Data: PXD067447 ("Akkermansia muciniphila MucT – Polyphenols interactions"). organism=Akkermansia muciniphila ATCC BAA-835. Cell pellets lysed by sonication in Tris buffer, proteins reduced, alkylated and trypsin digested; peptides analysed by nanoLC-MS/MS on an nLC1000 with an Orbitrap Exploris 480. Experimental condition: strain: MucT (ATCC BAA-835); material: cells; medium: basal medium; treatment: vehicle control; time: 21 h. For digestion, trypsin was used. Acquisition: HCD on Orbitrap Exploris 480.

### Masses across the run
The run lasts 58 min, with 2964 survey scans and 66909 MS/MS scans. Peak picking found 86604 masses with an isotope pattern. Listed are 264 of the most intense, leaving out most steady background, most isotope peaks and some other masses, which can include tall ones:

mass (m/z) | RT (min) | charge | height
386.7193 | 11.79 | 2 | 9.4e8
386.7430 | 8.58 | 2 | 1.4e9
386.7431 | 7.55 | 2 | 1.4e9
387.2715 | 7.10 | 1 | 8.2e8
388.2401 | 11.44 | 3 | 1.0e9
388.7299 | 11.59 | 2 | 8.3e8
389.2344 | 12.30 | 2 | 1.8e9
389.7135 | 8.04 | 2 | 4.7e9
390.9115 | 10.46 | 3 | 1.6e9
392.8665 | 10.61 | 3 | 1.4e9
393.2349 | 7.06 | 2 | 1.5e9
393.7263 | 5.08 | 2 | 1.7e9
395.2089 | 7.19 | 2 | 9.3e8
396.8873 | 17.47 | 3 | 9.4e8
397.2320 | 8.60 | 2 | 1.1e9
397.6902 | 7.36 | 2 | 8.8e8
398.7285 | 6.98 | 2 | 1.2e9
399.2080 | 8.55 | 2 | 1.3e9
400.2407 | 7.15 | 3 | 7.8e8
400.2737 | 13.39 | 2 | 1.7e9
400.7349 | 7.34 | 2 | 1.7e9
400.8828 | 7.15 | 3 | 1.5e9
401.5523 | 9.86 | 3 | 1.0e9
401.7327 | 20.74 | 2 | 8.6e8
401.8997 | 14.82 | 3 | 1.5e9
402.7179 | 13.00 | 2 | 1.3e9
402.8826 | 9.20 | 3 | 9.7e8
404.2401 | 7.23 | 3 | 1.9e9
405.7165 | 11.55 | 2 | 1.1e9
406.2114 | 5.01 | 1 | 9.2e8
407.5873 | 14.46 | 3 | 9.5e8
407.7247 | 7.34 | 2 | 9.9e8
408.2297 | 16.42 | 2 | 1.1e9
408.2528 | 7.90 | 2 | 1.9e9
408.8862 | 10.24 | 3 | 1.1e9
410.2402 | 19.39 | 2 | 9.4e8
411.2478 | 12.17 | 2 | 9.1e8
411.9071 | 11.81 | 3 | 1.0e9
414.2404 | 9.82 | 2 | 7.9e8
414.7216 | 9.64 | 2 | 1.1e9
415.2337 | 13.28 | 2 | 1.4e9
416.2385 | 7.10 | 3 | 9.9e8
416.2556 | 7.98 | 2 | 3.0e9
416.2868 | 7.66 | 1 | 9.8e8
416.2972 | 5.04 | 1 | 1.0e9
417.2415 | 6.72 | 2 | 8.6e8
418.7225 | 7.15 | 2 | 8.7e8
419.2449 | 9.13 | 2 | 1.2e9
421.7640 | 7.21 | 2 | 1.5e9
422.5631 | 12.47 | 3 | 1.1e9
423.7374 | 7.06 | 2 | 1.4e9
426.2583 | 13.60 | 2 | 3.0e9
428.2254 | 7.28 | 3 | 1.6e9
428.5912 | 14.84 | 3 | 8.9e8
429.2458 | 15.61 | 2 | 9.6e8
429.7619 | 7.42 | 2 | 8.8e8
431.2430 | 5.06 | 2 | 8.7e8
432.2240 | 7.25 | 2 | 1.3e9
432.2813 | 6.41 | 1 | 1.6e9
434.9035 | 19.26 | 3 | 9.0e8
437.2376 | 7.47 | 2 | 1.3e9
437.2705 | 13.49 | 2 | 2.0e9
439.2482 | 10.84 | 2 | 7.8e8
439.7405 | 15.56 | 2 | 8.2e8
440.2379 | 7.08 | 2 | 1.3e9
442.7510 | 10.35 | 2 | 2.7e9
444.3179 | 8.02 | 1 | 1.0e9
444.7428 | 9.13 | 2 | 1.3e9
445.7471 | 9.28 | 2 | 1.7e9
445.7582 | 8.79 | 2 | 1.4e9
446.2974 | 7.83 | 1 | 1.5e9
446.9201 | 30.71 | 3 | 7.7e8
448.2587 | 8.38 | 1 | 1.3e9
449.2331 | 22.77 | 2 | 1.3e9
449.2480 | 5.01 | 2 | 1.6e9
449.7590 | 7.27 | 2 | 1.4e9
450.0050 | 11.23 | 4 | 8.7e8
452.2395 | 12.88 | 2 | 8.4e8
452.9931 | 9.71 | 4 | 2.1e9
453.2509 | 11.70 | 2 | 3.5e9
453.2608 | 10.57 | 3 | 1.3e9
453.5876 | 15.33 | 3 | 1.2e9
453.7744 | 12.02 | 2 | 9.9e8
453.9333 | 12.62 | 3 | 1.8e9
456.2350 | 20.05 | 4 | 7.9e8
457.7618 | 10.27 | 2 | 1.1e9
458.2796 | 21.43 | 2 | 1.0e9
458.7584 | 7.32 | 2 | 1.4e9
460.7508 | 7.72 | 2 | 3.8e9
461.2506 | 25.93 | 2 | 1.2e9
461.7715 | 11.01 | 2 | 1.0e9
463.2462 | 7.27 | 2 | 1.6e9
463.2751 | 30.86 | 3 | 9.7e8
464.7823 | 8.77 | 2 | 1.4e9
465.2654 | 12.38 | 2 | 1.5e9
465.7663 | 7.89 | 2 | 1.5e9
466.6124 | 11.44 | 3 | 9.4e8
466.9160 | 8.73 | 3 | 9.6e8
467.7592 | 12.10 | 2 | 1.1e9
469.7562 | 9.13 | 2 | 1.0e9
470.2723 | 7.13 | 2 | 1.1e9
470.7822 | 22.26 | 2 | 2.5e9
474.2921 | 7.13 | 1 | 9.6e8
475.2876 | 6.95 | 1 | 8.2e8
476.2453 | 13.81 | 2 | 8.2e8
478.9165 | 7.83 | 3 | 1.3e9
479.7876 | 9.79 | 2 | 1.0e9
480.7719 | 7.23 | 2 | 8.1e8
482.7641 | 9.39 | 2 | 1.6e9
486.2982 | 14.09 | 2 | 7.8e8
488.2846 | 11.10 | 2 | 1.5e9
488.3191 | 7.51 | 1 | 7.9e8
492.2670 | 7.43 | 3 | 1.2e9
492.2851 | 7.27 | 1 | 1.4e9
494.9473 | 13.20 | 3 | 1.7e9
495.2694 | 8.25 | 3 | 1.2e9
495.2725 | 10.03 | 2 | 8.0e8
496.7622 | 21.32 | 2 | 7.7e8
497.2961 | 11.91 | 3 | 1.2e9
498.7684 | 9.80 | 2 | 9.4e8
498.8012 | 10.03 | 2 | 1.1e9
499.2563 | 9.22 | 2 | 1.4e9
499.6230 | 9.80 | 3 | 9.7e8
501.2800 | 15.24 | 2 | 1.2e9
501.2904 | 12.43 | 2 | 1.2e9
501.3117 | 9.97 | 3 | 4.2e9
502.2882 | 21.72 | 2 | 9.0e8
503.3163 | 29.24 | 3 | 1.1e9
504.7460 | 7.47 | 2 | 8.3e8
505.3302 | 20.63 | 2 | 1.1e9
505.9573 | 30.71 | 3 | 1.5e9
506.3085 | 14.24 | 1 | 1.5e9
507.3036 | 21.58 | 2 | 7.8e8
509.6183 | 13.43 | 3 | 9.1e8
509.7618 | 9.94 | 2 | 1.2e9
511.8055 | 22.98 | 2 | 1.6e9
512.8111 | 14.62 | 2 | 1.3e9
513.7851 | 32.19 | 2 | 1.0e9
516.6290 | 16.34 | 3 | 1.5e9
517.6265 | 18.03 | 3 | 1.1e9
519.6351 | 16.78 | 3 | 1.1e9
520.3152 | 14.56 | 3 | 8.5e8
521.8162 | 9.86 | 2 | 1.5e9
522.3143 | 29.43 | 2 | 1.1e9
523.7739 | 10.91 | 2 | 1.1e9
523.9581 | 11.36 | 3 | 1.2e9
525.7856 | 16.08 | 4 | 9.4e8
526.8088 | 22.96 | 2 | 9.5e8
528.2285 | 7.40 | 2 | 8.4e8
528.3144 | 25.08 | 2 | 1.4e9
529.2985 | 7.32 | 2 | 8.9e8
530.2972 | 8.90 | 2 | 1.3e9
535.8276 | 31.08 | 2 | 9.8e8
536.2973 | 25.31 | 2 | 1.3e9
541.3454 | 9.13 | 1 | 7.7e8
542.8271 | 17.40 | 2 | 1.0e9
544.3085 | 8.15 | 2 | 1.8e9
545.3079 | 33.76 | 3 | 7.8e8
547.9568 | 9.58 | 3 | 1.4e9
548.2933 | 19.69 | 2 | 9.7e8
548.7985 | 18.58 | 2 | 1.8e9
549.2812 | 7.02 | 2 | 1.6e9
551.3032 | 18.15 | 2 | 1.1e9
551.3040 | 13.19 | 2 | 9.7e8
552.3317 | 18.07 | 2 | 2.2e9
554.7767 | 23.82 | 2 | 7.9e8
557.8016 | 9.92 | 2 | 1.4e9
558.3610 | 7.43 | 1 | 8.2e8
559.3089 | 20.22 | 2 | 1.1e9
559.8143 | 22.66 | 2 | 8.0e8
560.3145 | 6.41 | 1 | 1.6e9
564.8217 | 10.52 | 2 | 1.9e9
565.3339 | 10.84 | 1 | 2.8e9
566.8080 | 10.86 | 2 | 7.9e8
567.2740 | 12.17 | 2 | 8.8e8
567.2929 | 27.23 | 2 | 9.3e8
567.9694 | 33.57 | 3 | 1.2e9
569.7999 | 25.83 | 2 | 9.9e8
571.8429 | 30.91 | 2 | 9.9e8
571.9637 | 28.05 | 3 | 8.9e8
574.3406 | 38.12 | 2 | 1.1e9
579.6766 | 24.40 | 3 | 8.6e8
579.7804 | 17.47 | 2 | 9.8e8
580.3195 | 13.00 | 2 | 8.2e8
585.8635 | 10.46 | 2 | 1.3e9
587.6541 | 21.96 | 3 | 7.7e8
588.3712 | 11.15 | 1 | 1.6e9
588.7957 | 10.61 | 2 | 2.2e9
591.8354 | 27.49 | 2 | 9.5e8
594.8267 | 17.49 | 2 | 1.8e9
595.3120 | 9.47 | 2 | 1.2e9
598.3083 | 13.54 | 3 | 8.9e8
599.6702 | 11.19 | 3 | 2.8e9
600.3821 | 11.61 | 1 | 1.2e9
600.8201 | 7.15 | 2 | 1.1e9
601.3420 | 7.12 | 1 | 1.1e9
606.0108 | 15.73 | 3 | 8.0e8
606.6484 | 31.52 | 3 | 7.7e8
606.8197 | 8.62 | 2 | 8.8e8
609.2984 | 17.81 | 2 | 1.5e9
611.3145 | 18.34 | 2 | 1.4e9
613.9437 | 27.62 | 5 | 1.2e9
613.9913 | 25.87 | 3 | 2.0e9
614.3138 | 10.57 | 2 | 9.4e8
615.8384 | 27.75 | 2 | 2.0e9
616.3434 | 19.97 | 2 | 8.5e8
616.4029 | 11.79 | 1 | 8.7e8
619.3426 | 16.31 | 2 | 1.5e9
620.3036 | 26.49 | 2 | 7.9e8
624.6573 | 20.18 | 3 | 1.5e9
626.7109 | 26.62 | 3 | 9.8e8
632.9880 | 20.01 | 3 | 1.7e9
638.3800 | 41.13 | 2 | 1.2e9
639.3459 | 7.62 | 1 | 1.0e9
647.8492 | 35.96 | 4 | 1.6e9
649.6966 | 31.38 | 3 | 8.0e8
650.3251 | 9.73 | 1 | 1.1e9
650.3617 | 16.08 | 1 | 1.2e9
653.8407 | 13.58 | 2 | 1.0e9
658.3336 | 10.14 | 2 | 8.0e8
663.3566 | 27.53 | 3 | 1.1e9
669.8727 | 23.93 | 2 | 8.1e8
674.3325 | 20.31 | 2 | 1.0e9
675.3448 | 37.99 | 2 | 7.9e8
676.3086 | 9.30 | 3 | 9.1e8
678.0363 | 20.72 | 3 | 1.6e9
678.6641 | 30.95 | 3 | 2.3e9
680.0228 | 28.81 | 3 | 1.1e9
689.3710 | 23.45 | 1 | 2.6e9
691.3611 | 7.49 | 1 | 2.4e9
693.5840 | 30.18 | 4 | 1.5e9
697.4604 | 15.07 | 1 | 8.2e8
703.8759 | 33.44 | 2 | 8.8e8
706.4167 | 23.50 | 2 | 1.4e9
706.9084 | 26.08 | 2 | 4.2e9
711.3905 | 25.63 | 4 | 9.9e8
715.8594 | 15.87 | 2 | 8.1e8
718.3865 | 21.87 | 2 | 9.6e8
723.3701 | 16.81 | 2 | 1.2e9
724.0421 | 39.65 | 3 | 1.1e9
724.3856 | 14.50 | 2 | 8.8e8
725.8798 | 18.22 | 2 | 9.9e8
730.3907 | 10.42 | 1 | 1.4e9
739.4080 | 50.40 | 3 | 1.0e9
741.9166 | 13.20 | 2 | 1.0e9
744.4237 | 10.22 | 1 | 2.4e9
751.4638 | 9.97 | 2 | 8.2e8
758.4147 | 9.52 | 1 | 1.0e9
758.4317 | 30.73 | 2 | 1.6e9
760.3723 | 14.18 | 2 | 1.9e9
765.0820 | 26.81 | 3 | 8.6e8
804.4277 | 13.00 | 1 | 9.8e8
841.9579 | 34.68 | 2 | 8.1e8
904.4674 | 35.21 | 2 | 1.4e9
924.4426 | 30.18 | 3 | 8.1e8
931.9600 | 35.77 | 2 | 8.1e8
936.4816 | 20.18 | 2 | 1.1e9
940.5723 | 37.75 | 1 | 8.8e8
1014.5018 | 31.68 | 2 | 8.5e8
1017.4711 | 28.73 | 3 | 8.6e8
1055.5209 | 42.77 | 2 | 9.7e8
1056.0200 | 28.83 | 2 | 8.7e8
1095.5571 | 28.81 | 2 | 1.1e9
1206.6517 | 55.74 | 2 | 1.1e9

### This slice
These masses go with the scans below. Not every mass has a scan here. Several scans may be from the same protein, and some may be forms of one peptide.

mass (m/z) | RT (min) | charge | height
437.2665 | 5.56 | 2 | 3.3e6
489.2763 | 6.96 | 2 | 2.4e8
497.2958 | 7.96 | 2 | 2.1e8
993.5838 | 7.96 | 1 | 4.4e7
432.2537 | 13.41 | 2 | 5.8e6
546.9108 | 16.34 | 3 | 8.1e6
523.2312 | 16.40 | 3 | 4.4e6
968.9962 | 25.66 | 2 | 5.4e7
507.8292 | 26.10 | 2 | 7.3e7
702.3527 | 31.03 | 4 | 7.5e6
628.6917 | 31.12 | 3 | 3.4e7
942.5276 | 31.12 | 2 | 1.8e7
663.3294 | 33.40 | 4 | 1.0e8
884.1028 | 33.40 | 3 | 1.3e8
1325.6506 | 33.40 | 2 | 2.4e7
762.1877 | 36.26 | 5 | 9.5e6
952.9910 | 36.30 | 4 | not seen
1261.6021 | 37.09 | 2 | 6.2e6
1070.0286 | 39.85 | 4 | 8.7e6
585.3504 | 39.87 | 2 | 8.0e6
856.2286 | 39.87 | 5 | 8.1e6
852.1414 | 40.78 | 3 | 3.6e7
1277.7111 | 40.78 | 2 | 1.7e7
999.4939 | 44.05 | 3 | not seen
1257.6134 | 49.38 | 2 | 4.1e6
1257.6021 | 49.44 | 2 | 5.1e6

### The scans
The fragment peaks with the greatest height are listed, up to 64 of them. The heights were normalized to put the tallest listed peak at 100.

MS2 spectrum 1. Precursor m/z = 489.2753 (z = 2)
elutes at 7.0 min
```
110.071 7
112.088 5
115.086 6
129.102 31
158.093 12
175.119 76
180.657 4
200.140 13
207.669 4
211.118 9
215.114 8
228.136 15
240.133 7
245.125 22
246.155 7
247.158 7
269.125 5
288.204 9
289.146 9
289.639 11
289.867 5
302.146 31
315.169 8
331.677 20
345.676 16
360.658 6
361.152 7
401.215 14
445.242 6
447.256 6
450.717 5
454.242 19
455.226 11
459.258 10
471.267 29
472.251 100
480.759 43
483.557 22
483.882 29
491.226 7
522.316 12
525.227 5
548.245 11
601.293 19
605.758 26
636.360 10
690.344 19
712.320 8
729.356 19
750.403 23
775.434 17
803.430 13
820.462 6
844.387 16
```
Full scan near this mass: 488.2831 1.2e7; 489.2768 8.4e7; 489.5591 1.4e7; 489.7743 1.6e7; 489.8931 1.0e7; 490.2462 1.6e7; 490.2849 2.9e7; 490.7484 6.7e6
Candidate peptides:
1. ARNNPHIR: almost certain
Source protein: Tetratricopeptide repeat protein (Amuc_1443, B2UKZ2)
Ions assigned:
175.119: y1
480.759: prec-NH3^2
750.403: y6
690.344: b6
775.434: a7
345.676: b6^2
803.430: b7
522.316: y4
158.093: y1-NH3
636.360: y5
211.118: b2-NH3
288.204: y2
110.071: immonium H
445.242: y7-NH3^2
112.088: immonium R-NH3
Further peaks fit a co-eluting peptide: QKDGGHDQEAPRE, charge 3, m/z 489.56; its peaks: y3 401.215, y4 472.251, y5 601.293, y6 729.356, y7 844.387

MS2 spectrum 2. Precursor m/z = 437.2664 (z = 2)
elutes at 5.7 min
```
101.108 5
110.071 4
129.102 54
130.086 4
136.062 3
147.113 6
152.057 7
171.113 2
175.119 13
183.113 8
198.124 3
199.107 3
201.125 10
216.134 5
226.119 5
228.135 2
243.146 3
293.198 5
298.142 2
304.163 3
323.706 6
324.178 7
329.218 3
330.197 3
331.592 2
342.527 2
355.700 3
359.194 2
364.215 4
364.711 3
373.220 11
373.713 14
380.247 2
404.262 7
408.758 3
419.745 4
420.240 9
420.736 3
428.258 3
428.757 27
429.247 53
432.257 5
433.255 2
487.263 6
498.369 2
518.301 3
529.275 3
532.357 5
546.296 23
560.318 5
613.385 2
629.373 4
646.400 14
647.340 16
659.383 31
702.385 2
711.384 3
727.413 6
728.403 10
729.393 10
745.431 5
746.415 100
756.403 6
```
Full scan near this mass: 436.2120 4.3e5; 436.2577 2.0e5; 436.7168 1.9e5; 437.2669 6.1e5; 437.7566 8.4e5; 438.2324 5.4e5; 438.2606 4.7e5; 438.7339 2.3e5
Candidate peptides: no confident match

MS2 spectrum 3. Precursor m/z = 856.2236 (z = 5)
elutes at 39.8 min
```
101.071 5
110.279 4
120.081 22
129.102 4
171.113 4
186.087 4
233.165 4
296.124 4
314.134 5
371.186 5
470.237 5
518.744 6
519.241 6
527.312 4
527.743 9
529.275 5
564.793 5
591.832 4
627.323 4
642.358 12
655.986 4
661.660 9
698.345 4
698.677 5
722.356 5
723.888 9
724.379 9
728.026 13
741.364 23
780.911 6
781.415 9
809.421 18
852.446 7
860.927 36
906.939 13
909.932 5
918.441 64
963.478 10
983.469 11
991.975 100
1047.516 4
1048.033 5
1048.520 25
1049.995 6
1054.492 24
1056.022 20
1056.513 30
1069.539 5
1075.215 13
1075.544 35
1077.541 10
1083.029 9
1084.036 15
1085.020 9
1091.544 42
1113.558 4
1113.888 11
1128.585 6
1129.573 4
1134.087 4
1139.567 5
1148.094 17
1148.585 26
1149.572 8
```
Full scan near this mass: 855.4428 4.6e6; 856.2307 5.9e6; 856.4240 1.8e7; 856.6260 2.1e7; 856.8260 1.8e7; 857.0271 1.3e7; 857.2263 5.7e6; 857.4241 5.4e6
Candidate peptides:
1. QRVENNPTDPQTRFELGQALFDCGNYTEAIPELQRAR: almost certain
Source protein: Tetratricopeptide repeat protein (Amuc_1443, B2UKZ2)
Ions assigned:
918.441: y16^2
1091.544: b19^2
860.927: y15^2
1075.544: y28^3 13C
1048.520: y18^2
1054.492: b9
741.364: b6
120.081: immonium F
1056.022: b18^2
809.421: y14^2
1084.036: y19^2
728.026: b19^3
1075.215: y28^3
906.939: b15^2
642.358: y11^2
1113.888: y29^3 13C
983.469: b17-NH3^2
963.478: b16^2
1083.029: b19-NH3^2
723.888: y12^2
661.660: b17^3
781.415: y13^2 13C
780.911: y13^2
519.241: b9-NH3^2
518.744: b9-H2O^2
314.134: int. PTD
470.237: b8^2
101.071: a1
909.932: y16-NH3^2
371.186: b6^2
1139.567: b20-NH3^2
1047.516: b18-NH3^2
186.087: int. GQ
627.323: b5
527.312: y9^2
591.832: y10^2
171.113: int. LG
296.124: int. PTD-H2O
1113.558: y29^3

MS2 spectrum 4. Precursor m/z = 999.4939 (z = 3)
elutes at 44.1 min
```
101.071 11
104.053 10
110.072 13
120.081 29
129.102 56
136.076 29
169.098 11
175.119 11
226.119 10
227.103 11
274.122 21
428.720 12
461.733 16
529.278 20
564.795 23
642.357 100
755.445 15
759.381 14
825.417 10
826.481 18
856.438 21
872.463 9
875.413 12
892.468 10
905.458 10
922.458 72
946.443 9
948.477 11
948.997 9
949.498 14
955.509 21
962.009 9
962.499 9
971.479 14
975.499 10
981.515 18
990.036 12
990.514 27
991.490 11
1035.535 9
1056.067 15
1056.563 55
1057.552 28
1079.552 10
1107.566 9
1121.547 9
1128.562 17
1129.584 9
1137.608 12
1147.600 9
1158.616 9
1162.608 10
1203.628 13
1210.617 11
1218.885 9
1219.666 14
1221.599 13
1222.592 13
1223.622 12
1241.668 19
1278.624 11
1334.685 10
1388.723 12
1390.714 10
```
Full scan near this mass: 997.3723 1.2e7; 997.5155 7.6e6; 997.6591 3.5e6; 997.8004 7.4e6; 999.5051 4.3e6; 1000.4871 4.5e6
Candidate peptides:
1. PQTRFELGQALFDCGNYTEAIPELQR: almost certain
Source protein: Tetratricopeptide repeat protein (Amuc_1443, B2UKZ2)
Ions assigned:
642.357: y5
1056.563: y9
136.076: immonium Y
120.081: immonium F
1057.552: b9
564.795: b10^2
955.509: y8
529.278: b9^2
1241.668: b11
826.481: y7
755.445: y6
759.381: b6
1388.723: b12
227.103: int. PE
101.071: immonium Q
175.119: y1
1390.714: y12
226.119: b2
872.463: b7

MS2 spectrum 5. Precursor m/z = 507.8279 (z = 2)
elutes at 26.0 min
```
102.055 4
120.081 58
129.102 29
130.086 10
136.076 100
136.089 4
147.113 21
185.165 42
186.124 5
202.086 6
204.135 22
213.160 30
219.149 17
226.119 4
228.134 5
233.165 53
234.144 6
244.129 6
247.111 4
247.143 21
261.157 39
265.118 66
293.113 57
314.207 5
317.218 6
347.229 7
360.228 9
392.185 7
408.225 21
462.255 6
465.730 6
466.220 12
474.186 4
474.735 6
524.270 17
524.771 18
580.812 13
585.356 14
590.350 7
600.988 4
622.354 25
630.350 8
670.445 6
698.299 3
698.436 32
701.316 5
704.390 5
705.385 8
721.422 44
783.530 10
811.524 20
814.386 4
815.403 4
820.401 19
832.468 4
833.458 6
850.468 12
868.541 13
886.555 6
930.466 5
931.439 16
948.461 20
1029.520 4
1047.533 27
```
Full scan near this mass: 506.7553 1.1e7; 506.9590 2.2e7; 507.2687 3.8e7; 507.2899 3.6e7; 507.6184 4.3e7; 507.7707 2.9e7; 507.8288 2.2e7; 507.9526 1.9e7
Candidate peptides:
1. IRAMLLLGK: highly likely
Source protein: Tetratricopeptide repeat protein (Amuc_1443, B2UKZ2)
Ions assigned:
698.436: b6
129.102: y1-H2O
204.135: y2
147.113: y1
811.524: b7
585.356: b5
868.541: b8
783.530: a7
130.086: y1-NH3
317.218: y3
670.445: a6
186.124: y2-H2O
Further peaks fit a co-eluting peptide: YEVLTFNK, charge 2, m/z 507.27; its peaks: y2 261.157, b2 293.113, y3 408.225, y5 622.354, y6 721.422, y7 850.468

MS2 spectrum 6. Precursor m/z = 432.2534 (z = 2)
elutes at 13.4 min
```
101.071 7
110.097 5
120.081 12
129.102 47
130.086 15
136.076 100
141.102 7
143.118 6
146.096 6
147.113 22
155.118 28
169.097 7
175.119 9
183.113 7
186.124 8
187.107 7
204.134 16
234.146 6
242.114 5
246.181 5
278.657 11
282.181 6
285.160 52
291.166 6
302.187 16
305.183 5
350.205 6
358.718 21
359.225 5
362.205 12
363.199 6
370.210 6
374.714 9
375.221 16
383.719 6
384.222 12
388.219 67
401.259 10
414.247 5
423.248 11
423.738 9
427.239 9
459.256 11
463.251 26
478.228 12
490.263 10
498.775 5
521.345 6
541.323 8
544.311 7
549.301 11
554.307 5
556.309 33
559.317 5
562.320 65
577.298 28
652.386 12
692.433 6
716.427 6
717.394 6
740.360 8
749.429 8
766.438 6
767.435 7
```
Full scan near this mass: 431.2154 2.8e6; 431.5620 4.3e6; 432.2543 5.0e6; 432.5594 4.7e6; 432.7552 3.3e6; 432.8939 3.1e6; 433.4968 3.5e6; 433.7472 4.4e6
Candidate peptides: unassigned

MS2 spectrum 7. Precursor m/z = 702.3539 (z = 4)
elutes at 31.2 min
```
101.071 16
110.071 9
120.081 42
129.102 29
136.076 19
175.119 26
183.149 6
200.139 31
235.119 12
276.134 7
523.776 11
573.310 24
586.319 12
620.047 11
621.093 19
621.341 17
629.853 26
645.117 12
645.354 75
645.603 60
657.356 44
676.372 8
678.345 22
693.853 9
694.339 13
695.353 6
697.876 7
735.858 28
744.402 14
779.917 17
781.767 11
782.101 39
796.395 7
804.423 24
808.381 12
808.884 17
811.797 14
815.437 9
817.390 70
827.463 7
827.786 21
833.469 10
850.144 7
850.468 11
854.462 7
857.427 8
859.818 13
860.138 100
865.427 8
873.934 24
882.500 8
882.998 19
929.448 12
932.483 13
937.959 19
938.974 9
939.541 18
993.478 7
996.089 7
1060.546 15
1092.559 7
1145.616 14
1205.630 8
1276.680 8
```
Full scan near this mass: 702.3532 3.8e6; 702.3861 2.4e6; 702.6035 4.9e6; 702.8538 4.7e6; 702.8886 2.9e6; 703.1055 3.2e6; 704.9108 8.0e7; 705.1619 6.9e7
Candidate peptides:
1. KGESLAAFQQIYDAEYGYRDVARR: highly likely
Source protein: Tetratricopeptide repeat protein (Amuc_1443, B2UKZ2)
Ions assigned:
817.390: y13^2
657.356: b7
120.081: immonium F
735.858: y12^2
175.119: y1
873.934: y14^2
804.423: b8
678.345: y11^2
136.076: immonium Y
937.959: y15^2
808.884: y13-NH3^2
101.071: immonium Q
1060.546: b10
932.483: b9
808.381: y13-H2O^2
586.319: b6
929.448: y15-NH3^2
993.478: y16-NH3^2

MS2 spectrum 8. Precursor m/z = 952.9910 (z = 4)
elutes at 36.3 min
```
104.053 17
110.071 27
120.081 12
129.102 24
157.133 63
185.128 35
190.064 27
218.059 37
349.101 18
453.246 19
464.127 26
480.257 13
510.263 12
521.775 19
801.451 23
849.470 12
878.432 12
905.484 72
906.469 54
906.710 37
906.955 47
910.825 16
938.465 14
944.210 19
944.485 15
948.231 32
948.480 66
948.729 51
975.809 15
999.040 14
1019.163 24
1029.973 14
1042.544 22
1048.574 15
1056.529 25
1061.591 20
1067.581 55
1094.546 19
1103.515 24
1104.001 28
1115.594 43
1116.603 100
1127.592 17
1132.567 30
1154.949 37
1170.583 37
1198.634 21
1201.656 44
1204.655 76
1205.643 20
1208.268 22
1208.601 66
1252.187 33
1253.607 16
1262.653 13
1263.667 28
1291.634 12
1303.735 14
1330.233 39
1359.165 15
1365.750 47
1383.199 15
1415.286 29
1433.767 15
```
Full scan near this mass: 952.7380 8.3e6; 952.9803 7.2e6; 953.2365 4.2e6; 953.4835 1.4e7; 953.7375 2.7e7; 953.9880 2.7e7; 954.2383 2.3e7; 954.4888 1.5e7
Candidate peptides:
1. AIIDNLLEIRKNHAFGEQNYYFDHPNTIGFTR with an M+2 precursor: highly likely
Source protein: Alpha amylase catalytic region (Amuc_1812, B2UN19)
Ions assigned:
905.484: y8
1208.601: y30^3 13C
948.480: prec-NH3^4 13C
157.133: a2
948.729: prec-NH3^4 13C2
1170.583: y29^3
185.128: b2
948.231: prec-NH3^4
110.071: immonium H
1056.529: y26^3
1103.515: y18^2
801.451: b14^2
1042.544: y9
1208.268: y30^3
521.775: y9^2
453.246: y8^2
975.809: y24^3
1383.199: b23^2
1029.973: y17^2
480.257: y4
510.263: b5-NH3
120.081: immonium F

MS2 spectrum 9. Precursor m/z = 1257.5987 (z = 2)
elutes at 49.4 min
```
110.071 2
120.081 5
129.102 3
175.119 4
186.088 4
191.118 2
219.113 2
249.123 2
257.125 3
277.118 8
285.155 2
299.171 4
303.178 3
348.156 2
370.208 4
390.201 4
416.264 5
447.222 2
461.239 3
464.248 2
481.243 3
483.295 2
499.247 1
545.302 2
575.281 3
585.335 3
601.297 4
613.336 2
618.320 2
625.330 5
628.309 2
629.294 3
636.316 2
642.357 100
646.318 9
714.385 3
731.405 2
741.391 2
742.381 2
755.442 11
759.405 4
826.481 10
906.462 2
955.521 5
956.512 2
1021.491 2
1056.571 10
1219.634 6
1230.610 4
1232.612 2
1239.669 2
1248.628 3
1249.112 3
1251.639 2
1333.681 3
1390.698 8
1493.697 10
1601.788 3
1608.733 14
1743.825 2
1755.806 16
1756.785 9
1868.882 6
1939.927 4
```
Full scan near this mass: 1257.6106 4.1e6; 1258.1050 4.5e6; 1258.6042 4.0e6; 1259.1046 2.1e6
Relative to scan 4, the neutral mass is about 482.28 Da lighter. Shared peaks include scan 4's y1, y5, y6, y7, y8, y9 and y12. Moved by the same mass: scan 4's b9 to 575.281 (b5 here), b11 to 759.405 (b7 here), b12 to 906.462 (b8 here).
Candidate peptides:
1. FELGQALFDCGNYTEAIPELQR: almost certain
Source protein: Tetratricopeptide repeat protein (Amuc_1443, B2UKZ2)
Ions assigned:
642.357: y5
1755.806: y15
1608.733: y14
755.442: y6
826.481: y7
1493.697: y13
1056.571: y9
646.318: b6
1390.698: y12
277.118: b2
1868.882: y16
1219.634: y10
955.521: y8
416.264: y3
120.081: immonium F
625.330: y5-NH3
759.405: b7
175.119: y1
299.171: int. LGQ
370.208: int. LGQA
186.088: int. GQ
1939.927: y17
390.201: b3
303.178: y2
575.281: b5
629.294: b6-NH3
1333.681: y11
257.125: int. GQA
249.123: a2
742.381: b7-NH3
906.462: b8
447.222: b4
628.309: b6-H2O
618.320: a6
731.405: a7
545.302: y4
741.391: b7-H2O
1021.491: b9

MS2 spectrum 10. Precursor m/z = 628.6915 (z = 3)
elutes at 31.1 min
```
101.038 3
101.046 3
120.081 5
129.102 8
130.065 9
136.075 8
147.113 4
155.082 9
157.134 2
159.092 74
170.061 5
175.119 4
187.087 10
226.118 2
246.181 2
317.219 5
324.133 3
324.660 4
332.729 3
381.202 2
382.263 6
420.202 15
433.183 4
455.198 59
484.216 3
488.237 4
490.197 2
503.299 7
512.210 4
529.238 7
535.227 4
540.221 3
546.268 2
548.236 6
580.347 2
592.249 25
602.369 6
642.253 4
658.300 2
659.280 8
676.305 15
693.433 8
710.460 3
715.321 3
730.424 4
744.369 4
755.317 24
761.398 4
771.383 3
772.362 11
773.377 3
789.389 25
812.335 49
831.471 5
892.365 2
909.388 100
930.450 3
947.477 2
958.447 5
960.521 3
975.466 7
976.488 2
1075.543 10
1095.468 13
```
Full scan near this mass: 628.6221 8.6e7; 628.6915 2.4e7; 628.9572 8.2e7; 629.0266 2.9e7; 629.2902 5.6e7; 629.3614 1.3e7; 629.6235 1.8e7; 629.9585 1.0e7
Candidate peptides:
1. QLGKVALVDETQVWAVK: almost certain
Source protein: Large ribosomal subunit protein bL35 (rpmI, B2ULJ0)
Ions assigned:
159.092: immonium W
1075.543: y9
693.433: b7-NH3
129.102: y1-H2O
503.299: y4
602.369: y5
831.471: y7
317.219: y3
147.113: y1
730.424: y6
710.460: b7
960.521: y8
246.181: y2
580.347: b6-NH3
Further peaks fit a co-eluting peptide: DKNGNFIWPGYGDNMR, charge 3, m/z 628.62; its peaks: y1 175.119, y3 420.202, b5 529.238, y4 535.227, y5 592.249, b6 676.305, y6 755.317, b7 789.389, y7 812.335, y8 909.388, b8 975.466, y9 1095.468

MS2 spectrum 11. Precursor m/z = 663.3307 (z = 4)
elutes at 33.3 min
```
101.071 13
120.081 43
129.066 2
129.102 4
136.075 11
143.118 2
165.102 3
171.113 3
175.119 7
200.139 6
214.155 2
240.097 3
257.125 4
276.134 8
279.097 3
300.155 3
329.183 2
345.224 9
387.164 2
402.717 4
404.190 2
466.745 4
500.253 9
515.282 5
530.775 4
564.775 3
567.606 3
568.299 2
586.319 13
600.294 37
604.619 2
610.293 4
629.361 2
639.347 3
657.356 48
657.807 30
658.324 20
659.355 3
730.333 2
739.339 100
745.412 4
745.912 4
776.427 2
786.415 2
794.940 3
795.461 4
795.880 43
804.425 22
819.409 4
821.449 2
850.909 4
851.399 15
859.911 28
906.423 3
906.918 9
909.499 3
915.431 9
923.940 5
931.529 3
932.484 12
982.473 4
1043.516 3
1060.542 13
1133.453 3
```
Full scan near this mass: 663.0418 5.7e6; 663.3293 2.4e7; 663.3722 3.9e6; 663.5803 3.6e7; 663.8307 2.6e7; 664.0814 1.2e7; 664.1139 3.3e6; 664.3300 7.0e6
Against scan 7, the neutral mass is about 156.09 Da lighter. Recurring here: that scan's b6, b7, b8, b9, b10 and y1. Moved by the same mass, divided by the ion's charge: that scan's y11^2 to 600.294 (y10^2 here), y12^2 to 657.807 (y11^2 here), y13^2 to 739.339 (y12^2 here), y14^2 to 795.880 (y13^2 here), y15^2 to 859.911 (y14^2 here).
Candidate peptides:
1. KGESLAAFQQIYDAEYGYRDVAR: almost certain
Source protein: Tetratricopeptide repeat protein (Amuc_1443, B2UKZ2)
Ions assigned:
739.339: y12^2
657.356: b7
120.081: immonium F
795.880: y13^2
600.294: y10^2
657.807: y11^2
859.911: y14^2
804.425: b8
851.399: y14-NH3^2
101.071: immonium Q
1060.542: b10
586.319: b6
932.484: b9
136.075: immonium Y
345.224: y3
915.431: y15-NH3^2
500.253: y8^2
276.134: int. FQ
175.119: y1
923.940: y15^2
515.282: b5
402.717: b8^2
850.909: y14-H2O^2
466.745: b9^2
530.775: b10^2
819.409: y7-NH3
982.473: y8-NH3
257.125: int. QQ
639.347: b7-H2O
564.775: y9^2
171.113: int. VA
279.097: int. YD
1043.516: b10-NH3
629.361: a7
776.427: a8
730.333: y12-H2O^2
329.183: b7^2
143.118: int. VA-CO
404.190: int. FQQ
786.415: b8-H2O

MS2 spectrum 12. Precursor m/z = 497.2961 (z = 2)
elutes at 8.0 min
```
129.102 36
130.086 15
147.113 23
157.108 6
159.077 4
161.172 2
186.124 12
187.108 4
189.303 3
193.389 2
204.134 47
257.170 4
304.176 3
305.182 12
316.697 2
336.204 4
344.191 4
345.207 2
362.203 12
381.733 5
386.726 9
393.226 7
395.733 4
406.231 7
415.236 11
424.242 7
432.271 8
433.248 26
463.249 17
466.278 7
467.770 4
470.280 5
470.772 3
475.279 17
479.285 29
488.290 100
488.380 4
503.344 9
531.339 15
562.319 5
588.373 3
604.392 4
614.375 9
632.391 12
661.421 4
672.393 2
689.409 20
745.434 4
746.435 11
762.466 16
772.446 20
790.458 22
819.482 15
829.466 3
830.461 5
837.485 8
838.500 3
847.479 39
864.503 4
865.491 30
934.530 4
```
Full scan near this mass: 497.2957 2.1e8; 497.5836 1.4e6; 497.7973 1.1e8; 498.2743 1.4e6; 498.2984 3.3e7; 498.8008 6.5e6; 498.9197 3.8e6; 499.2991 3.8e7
Candidate peptides:
1. RFKVTGTGK: almost certain
Source protein: Large ribosomal subunit protein bL35 (rpmI, B2ULJ0)
Ions assigned:
488.290: prec-H2O^2
204.134: y2
847.479: b8
129.102: y1-H2O
147.113: y1
790.458: b7
689.409: b6
772.446: b7-H2O
463.249: y5
762.466: a7
819.482: a8
531.339: b4
130.086: y1-NH3
305.182: y3
632.391: b5
186.124: y2-H2O
362.203: y4
415.236: b8-H2O^2
503.344: a4
386.726: b7-H2O^2
614.375: b5-H2O
432.271: b3
837.485: y8
424.242: b8^2
830.461: b8-NH3
562.319: y6
604.392: a5
187.108: y2-NH3
344.191: y4-H2O
336.204: b6-H2O^2
159.077: int. TG
257.170: b4-H2O^2
395.733: b7^2
304.176: b2
829.466: b8-H2O
316.697: b5^2
345.207: b6^2

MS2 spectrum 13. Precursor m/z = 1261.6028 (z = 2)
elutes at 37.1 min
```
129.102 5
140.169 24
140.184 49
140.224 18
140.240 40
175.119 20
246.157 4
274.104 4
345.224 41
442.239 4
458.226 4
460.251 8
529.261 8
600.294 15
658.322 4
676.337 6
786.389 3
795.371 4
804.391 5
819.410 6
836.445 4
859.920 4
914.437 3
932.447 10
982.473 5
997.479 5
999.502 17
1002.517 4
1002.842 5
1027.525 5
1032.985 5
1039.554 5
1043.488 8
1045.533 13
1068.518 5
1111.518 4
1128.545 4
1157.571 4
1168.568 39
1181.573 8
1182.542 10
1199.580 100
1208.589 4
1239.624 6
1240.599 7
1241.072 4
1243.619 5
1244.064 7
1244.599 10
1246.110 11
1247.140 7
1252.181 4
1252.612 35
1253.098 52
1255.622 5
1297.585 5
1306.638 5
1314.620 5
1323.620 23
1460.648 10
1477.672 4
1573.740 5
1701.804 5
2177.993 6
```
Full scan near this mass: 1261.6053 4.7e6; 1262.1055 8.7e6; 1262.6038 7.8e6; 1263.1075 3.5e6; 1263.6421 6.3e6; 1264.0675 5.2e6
Compared with scan 11, this peptide measures about 128.10 Da lighter. Shared peaks include that scan's y1, y3 and y14^2. Shifted by that mass: scan 11's b6 to 458.226 (b5 here), b7 to 529.261 (b6 here), b8 to 676.337 (b7 here), b9 to 804.391 (b8 here), b10 to 932.447 (b9 here).
Candidate peptides:
1. GESLAAFQQIYDAEYGYRDVAR: almost certain
Source protein: Tetratricopeptide repeat protein (Amuc_1443, B2UKZ2)
Ions assigned:
1199.580: y10
1253.098: prec-NH3^2
345.224: y3
1168.568: y20^2
1252.612: prec-H2O^2
1323.620: b12
175.119: y1
999.502: y8
1045.533: b10
1460.648: y12-NH3
932.447: b9
1182.542: y10-NH3
529.261: b6
1181.573: y10-H2O
460.251: y4
2177.993: b19
676.337: b7
819.410: y7-NH3
982.473: y8-NH3
1032.985: y17^2
804.391: b8
1068.518: y18^2
1573.740: y13-NH3
1297.585: y11-NH3
1701.804: y14-NH3
1027.525: b10-H2O
1314.620: y11
997.479: y16^2
1208.589: b11
1477.672: y12
836.445: y7
658.322: b7-H2O
1128.545: y9
274.104: b3
458.226: b5
1111.518: y9-NH3
246.157: y2
442.239: y4-H2O
859.920: y14^2
914.437: b9-H2O
786.389: b8-H2O

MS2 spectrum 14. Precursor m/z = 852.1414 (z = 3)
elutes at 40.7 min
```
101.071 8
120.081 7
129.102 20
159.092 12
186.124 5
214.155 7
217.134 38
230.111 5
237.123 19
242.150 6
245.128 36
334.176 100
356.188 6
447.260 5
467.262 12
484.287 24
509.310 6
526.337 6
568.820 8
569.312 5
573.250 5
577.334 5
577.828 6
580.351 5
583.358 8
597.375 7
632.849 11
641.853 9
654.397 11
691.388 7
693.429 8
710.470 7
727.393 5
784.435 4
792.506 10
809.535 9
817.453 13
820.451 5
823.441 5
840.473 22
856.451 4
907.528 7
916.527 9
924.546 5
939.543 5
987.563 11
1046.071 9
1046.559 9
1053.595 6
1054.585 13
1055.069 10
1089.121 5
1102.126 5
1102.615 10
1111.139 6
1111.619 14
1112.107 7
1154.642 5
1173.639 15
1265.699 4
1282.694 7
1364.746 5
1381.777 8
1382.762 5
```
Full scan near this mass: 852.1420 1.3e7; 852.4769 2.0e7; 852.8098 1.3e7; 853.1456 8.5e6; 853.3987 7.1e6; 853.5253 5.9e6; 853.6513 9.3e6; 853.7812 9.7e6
Compared with scan 10, the neutral mass is about 670.35 Da heavier. Shared peaks include that scan's b7. Moved by the same mass: that scan's y1 to 817.453 (y7 here), y2 to 916.527 (y8 here), y3 to 987.563 (y9 here), y4 to 1173.639 (y10 here).
Candidate peptides:
1. QLGKVALVDETQVWAVKQNLPFA: almost certain
Source protein: Large ribosomal subunit protein bL35 (rpmI, B2ULJ0)
Ions assigned:
334.176: y3
217.134: int. PF-CO
245.128: int. PF
484.287: int. KQNL
237.123: y2
1173.639: y10
817.453: y7
1054.585: b19^2
159.092: immonium W
632.849: b12-H2O^2
987.563: y9
1102.615: b20-NH3^2
792.506: b8-NH3
1046.071: b19-NH3^2
641.853: b12^2
916.527: y8
809.535: b8
101.071: a1
568.820: b11-H2O^2
1381.777: b13
693.429: b7-NH3
120.081: immonium F
214.155: a2
691.388: b13^2
1282.694: b12
907.528: b9-NH3
597.375: b6
710.470: b7
1111.139: b20^2
509.310: b5-NH3
242.150: b2
1053.595: b10
526.337: b5
577.828: b11^2
447.260: y4
580.351: b6-NH3
1154.642: b11
569.312: b11-NH3^2
186.124: int. GK
1102.126: b20-H2O^2
1364.746: b13-NH3
924.546: b9
784.435: b14^2

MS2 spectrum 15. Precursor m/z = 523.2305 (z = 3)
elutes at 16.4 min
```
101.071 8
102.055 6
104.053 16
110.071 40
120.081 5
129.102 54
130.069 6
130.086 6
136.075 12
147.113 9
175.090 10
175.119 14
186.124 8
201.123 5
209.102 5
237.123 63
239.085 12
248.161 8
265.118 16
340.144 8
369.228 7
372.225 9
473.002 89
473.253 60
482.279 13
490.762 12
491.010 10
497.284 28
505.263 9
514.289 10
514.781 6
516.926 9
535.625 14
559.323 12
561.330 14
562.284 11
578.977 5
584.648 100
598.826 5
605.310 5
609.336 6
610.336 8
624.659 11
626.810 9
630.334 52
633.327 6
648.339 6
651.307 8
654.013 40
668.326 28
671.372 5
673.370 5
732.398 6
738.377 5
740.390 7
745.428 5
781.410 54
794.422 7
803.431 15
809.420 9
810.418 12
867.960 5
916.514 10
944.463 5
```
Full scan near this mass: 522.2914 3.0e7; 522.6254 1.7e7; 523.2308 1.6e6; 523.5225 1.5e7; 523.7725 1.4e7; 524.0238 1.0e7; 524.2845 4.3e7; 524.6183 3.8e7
Candidate peptides:
1. CYDAKNMHDMALR: highly likely
Source protein: Tetratricopeptide repeat protein (Amuc_1443, B2UKZ2)
Ions assigned:
473.253: y4-NH3
110.071: immonium H
104.053: immonium M
175.119: y1
136.075: immonium Y
239.085: a2
651.307: y11^2
605.310: y5
Further peaks fit a co-eluting peptide: KLVSMPVAEGGYGKK, charge 3, m/z 521.96; its peaks: y1 147.113, b5 559.323, y6 609.336, y7 738.377, y8 809.420

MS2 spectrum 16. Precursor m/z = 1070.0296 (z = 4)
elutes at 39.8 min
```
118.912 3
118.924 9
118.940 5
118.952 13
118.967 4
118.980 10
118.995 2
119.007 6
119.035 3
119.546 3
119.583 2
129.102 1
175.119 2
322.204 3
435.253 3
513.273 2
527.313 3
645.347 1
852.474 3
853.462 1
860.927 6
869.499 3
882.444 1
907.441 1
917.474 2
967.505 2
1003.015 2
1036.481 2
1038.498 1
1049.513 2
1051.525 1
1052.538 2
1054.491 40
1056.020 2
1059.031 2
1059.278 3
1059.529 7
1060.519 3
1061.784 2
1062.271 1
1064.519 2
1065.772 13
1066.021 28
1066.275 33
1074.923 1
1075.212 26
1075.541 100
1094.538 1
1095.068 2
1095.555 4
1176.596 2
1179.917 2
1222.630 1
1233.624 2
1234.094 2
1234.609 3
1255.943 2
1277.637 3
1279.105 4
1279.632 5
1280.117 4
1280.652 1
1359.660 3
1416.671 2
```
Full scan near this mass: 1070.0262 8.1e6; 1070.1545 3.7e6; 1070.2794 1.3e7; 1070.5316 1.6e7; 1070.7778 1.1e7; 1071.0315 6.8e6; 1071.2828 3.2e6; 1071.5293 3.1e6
Same neutral mass as scan 3, at another charge and at about the same time. Shared peaks include scan 3's b9, b18^2, y9^2, y15^2 and y28^3.
Candidate peptides:
1. QRVENNPTDPQTRFELGQALFDCGNYTEAIPELQRAR: highly likely
Source protein: Tetratricopeptide repeat protein (Amuc_1443, B2UKZ2)
Ions assigned:
1054.491: b9
1066.275: prec-NH3^4 13C2
1066.021: prec-NH3^4 13C
1075.212: y28^3
1065.772: prec-NH3^4
860.927: y15^2
322.204: y5^2
435.253: y7^2
852.474: y7-NH3
527.313: y9^2
869.499: y7
175.119: y1
1056.020: b18^2
1036.481: b9-H2O
513.273: b4

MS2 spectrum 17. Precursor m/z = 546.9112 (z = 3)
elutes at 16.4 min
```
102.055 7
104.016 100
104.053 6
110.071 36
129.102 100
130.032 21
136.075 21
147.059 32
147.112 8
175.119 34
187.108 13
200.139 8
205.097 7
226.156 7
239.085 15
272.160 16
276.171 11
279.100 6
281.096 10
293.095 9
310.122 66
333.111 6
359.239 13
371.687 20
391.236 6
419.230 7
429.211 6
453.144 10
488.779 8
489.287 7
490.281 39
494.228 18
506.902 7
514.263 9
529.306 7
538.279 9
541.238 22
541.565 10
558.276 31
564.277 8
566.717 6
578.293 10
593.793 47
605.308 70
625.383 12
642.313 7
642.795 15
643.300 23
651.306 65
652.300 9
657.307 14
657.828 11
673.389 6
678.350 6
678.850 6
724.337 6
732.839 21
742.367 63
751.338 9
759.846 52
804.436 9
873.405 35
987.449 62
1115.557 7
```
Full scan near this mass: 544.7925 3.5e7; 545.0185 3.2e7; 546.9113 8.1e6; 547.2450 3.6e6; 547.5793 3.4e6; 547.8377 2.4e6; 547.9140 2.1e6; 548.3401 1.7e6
Against scan 15, the neutral mass is about 71.04 Da heavier. Recurring here: scan 15's y1, y5 and y11^2.
Candidate peptides:
1. C[+71.0371]YDAKNMHDMALR: highly likely
Source protein: Tetratricopeptide repeat protein (Amuc_1443, B2UKZ2)
Ions assigned:
605.308: y5
310.122: a2
651.306: y11^2
742.367: y6
987.449: y8
593.793: y10^2
490.281: y4
110.071: immonium H
873.405: y7
175.119: y1
147.059: a1
558.276: y9^2
643.300: y11-NH3^2 13C
541.238: prec-NH3^3
136.075: immonium Y
732.839: y12^2
371.687: y6^2
494.228: y8^2
642.795: y11-NH3^2
359.239: y3
453.144: b3
200.139: int. AK
104.053: immonium M
279.100: int. YD
566.717: b9-NH3^2
429.211: int. DAKN

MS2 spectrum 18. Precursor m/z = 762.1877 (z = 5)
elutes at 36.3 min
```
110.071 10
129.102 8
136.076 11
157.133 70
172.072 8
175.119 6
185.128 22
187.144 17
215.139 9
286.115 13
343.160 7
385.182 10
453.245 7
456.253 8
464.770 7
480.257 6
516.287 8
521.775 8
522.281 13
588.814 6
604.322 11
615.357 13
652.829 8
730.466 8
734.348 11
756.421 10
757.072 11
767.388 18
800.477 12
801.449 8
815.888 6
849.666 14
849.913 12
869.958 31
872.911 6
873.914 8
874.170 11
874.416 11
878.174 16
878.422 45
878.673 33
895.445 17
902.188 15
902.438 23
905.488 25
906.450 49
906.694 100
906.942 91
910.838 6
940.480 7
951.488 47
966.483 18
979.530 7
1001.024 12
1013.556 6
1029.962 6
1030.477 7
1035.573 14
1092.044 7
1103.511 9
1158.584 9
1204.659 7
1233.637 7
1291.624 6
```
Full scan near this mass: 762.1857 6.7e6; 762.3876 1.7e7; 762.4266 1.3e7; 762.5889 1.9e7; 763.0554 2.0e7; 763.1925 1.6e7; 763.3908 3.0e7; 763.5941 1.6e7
Candidate peptides:
1. AIIDNLLEIRKNHAFGEQNYYFDHPNTIGFTR: highly likely
Source protein: Alpha amylase catalytic region (Amuc_1812, B2UN19)
Ions assigned:
157.133: a2
905.488: y8
185.128: b2
734.348: y12^2
136.076: immonium Y
110.071: immonium H
1103.511: y18^2
652.829: y11^2
521.775: y9^2
801.449: b14^2
453.245: y8^2
343.160: int. IDN
480.257: y4
872.911: y14^2
175.119: y1
1029.962: y17^2
815.888: y13^2
Further peaks fit a co-eluting peptide: NGNVYPTHGLGPIAQYMNLAR, charge 3, m/z 762.72; its peaks: b2 172.072, b3 286.115, b4 385.182, y5 604.322, y6 767.388, y7 895.445, y8 966.483, y11 1233.637

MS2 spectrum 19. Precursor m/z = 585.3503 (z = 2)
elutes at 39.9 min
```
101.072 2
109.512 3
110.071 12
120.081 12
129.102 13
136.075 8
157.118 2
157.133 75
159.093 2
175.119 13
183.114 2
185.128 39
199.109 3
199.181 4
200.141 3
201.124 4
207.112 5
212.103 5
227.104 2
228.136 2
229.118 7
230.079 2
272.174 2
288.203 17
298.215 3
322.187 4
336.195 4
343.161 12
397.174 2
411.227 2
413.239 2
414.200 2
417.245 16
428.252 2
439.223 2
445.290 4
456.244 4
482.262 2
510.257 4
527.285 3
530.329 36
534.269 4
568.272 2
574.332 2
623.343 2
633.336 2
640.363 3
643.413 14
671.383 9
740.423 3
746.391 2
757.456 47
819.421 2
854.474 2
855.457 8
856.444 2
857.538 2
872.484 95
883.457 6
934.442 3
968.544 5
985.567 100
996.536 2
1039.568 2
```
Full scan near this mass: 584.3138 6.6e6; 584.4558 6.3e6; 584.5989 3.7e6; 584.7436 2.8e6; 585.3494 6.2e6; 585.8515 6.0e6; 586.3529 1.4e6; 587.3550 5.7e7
Candidate peptides:
1. AIIDNLLEIR: almost certain
Source protein: Alpha amylase catalytic region (Amuc_1812, B2UN19)
Ions assigned:
985.567: y8
872.484: y7
157.133: a2
757.456: y6
185.128: b2
530.329: y4
288.203: y2
417.245: y3
643.413: y5
175.119: y1
343.161: int. IDN
855.457: y7-NH3
229.118: int. ID
968.544: y8-NH3
456.244: int. IIDN
510.257: b5-NH3
201.124: int. ID-CO
740.423: y6-NH3
298.215: b3
527.285: b5
200.141: int. NL-CO
640.363: b6
623.343: b6-NH3
854.474: y7-H2O
228.136: int. NL
413.239: b4
230.079: int. DN

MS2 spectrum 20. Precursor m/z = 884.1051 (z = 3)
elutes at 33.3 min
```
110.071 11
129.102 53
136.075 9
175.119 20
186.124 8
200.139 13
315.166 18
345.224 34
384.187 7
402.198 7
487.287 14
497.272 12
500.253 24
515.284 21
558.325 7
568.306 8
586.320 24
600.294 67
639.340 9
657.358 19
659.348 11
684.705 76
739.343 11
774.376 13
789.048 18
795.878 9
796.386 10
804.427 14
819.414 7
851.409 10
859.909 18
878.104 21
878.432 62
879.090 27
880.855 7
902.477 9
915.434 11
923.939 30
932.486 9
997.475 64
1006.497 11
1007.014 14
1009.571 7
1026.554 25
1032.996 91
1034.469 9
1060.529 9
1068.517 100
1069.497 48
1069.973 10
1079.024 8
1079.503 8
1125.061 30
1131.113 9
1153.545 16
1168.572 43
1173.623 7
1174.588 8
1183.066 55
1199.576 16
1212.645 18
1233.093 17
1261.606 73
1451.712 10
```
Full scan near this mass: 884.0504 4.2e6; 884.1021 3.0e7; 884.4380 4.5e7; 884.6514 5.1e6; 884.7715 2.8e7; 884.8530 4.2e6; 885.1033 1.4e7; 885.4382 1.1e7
The same neutral mass as scan 11, at another charge and at about the same time. The peaks in common include that scan's y1, y3, y8^2, y10^2, y12^2, y13^2, y14^2 and y15^2.
Candidate peptides:
1. KGESLAAFQQIYDAEYGYRDVAR: almost certain
Source protein: Tetratricopeptide repeat protein (Amuc_1443, B2UKZ2)
Ions assigned:
1068.517: y18^2
1032.996: y17^2
1261.606: y22^2
600.294: y10^2
997.475: y16^2
878.432: prec-NH3^3
1168.572: y20^2
345.224: y3
923.939: y15^2
1125.061: y19^2
586.320: b6
500.253: y8^2
878.104: prec-H2O^3
515.284: b5
175.119: y1
657.358: b7
859.909: y14^2
315.166: b3
1233.093: y21^2
1153.545: b20^2
1199.576: y10
487.287: a5
804.427: b8
497.272: b5-H2O
739.343: y12^2
915.434: y15-NH3^2
1451.712: b13
851.409: y14-NH3^2
796.386: y13^2 13C
136.075: immonium Y
795.878: y13^2
639.340: b7-H2O
1060.529: b10
932.486: b9
568.306: b6-H2O
186.124: b2
384.187: b4-H2O
819.414: y7-NH3
558.325: a6
402.198: b4
1173.623: b11

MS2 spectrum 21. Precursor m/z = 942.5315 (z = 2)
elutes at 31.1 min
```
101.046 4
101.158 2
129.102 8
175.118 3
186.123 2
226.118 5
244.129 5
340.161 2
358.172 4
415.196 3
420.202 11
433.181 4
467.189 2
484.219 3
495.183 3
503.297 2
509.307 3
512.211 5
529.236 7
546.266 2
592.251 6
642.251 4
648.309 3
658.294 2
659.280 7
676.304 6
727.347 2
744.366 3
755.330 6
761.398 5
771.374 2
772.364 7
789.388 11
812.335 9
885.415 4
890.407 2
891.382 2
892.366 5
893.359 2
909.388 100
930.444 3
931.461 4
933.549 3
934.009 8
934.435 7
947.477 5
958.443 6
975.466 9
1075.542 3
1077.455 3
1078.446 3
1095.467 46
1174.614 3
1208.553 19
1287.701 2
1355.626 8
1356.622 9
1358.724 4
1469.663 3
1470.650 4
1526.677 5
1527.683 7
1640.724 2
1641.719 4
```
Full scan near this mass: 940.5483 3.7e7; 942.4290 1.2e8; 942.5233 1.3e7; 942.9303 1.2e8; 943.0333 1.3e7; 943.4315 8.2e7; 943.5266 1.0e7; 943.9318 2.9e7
Candidate peptides:
1. QLGKVALVDETQVWAVK: highly likely
Source protein: Large ribosomal subunit protein bL35 (rpmI, B2ULJ0)
Ions assigned:
934.009: prec-NH3^2
129.102: y1-H2O
1358.724: y12
1174.614: y10
1075.542: y9
509.307: b5-NH3
1287.701: y11
503.297: y4
Further peaks fit a co-eluting peptide: DKNGNFIWPGYGDNMR, charge 2, m/z 942.43; its peaks: y1 175.118, b2 244.129, b3 358.172, b4 415.196, y3 420.202, b5 529.236, y5 592.251, b6 676.304, b7 789.388, y7 812.335, y8 909.388, b8 975.466, y9 1095.467, y10 1208.553, y11 1355.626, y12 1469.663, y13 1526.677, y14 1640.724

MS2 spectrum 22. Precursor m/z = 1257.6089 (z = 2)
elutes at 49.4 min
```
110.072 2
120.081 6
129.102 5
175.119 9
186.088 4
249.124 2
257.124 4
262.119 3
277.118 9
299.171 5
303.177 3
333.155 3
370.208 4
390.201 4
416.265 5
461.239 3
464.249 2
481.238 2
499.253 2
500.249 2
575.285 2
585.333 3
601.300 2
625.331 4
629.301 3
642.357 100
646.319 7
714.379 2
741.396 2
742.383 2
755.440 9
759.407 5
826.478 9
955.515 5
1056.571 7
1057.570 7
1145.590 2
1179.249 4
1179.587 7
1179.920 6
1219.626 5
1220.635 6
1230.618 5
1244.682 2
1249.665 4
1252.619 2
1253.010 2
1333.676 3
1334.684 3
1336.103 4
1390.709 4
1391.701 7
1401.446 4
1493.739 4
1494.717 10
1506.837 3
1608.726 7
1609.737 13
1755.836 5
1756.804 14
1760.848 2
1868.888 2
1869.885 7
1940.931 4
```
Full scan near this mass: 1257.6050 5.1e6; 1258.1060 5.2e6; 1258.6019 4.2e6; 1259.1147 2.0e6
The same precursor as scan 9 and at about the same time. Shared peaks include scan 9's y7, y8, y9, y10, y11, y12, y14 and y16.
Candidate peptides:
1. FELGQALFDCGNYTEAIPELQR: almost certain
Source protein: Tetratricopeptide repeat protein (Amuc_1443, B2UKZ2)
Ions assigned:
642.357: y5
1609.737: y14 13C
277.118: b2
826.478: y7
175.119: y1
755.440: y6
1391.701: y12 13C
1057.570: y9 13C
646.319: b6
1608.726: y14
1056.571: y9
1220.635: y10 13C
120.081: immonium F
955.515: y8
299.171: int. LGQ
759.407: b7
1219.626: y10
416.265: y3
257.124: int. GQA
1390.709: y12
625.331: y5-NH3
370.208: int. LGQA
390.201: b3
186.088: int. GQ
1334.684: y11 13C
303.177: y2
629.301: b6-NH3
1333.676: y11
575.285: b5
249.124: a2
742.383: b7-NH3
741.396: b7-H2O
1868.888: y16

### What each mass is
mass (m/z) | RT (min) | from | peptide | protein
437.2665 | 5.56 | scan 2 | unknown | -
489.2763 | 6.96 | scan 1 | ARNNPHIR | Tetratricopeptide repeat protein (B2UKZ2)
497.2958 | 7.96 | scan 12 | RFKVTGTGK | rpmI
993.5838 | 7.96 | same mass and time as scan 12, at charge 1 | RFKVTGTGK | rpmI
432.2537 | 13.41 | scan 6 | unknown | -
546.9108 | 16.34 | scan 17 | C[+71.0371]YDAKNMHDMALR | Tetratricopeptide repeat protein (B2UKZ2)
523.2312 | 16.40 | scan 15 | CYDAKNMHDMALR | Tetratricopeptide repeat protein (B2UKZ2)
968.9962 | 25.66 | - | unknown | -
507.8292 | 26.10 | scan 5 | IRAMLLLGK | Tetratricopeptide repeat protein (B2UKZ2)
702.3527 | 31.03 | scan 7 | KGESLAAFQQIYDAEYGYRDVARR | Tetratricopeptide repeat protein (B2UKZ2)
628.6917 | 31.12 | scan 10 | QLGKVALVDETQVWAVK | rpmI
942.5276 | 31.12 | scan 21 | QLGKVALVDETQVWAVK | rpmI
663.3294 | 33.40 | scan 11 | KGESLAAFQQIYDAEYGYRDVAR | Tetratricopeptide repeat protein (B2UKZ2)
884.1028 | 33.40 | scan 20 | KGESLAAFQQIYDAEYGYRDVAR | Tetratricopeptide repeat protein (B2UKZ2)
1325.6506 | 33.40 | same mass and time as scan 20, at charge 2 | KGESLAAFQQIYDAEYGYRDVAR | Tetratricopeptide repeat protein (B2UKZ2)
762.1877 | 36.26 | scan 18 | AIIDNLLEIRKNHAFGEQNYYFDHPNTIGFTR | Alpha amylase catalytic region (B2UN19)
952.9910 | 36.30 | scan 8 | AIIDNLLEIRKNHAFGEQNYYFDHPNTIGFTR with an M+2 precursor | Alpha amylase catalytic region (B2UN19)
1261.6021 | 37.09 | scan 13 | GESLAAFQQIYDAEYGYRDVAR | Tetratricopeptide repeat protein (B2UKZ2)
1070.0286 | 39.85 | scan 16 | QRVENNPTDPQTRFELGQALFDCGNYTEAIPELQRAR | Tetratricopeptide repeat protein (B2UKZ2)
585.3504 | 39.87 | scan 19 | AIIDNLLEIR | Alpha amylase catalytic region (B2UN19)
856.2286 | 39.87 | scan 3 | QRVENNPTDPQTRFELGQALFDCGNYTEAIPELQRAR | Tetratricopeptide repeat protein (B2UKZ2)
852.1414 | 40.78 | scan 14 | QLGKVALVDETQVWAVKQNLPFA | rpmI
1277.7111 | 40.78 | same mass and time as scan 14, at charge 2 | QLGKVALVDETQVWAVKQNLPFA | rpmI
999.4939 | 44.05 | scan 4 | PQTRFELGQALFDCGNYTEAIPELQR | Tetratricopeptide repeat protein (B2UKZ2)
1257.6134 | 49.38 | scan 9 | FELGQALFDCGNYTEAIPELQR | Tetratricopeptide repeat protein (B2UKZ2)
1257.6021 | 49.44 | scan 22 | FELGQALFDCGNYTEAIPELQR | Tetratricopeptide repeat protein (B2UKZ2)

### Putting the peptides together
- Scans 1, 3, 4, 5, 7, 9, 11, 13, 15, 16, 17, 20 and 22: 9 peptides of Tetratricopeptide repeat protein (Amuc_1443, B2UKZ2). These scans cover residues 333-397 and 430-453 of its 460 residues.
- Scans 8, 18 and 19: 2 peptides of Alpha amylase catalytic region (Amuc_1812, B2UN19). These scans cover residues 379-410 of its 492 residues.
- Scans 10, 12, 14 and 21: 3 peptides of Large ribosomal subunit protein bL35 (rpmI, B2ULJ0). These scans cover residues 17-25 and 47-69 of its 69 residues.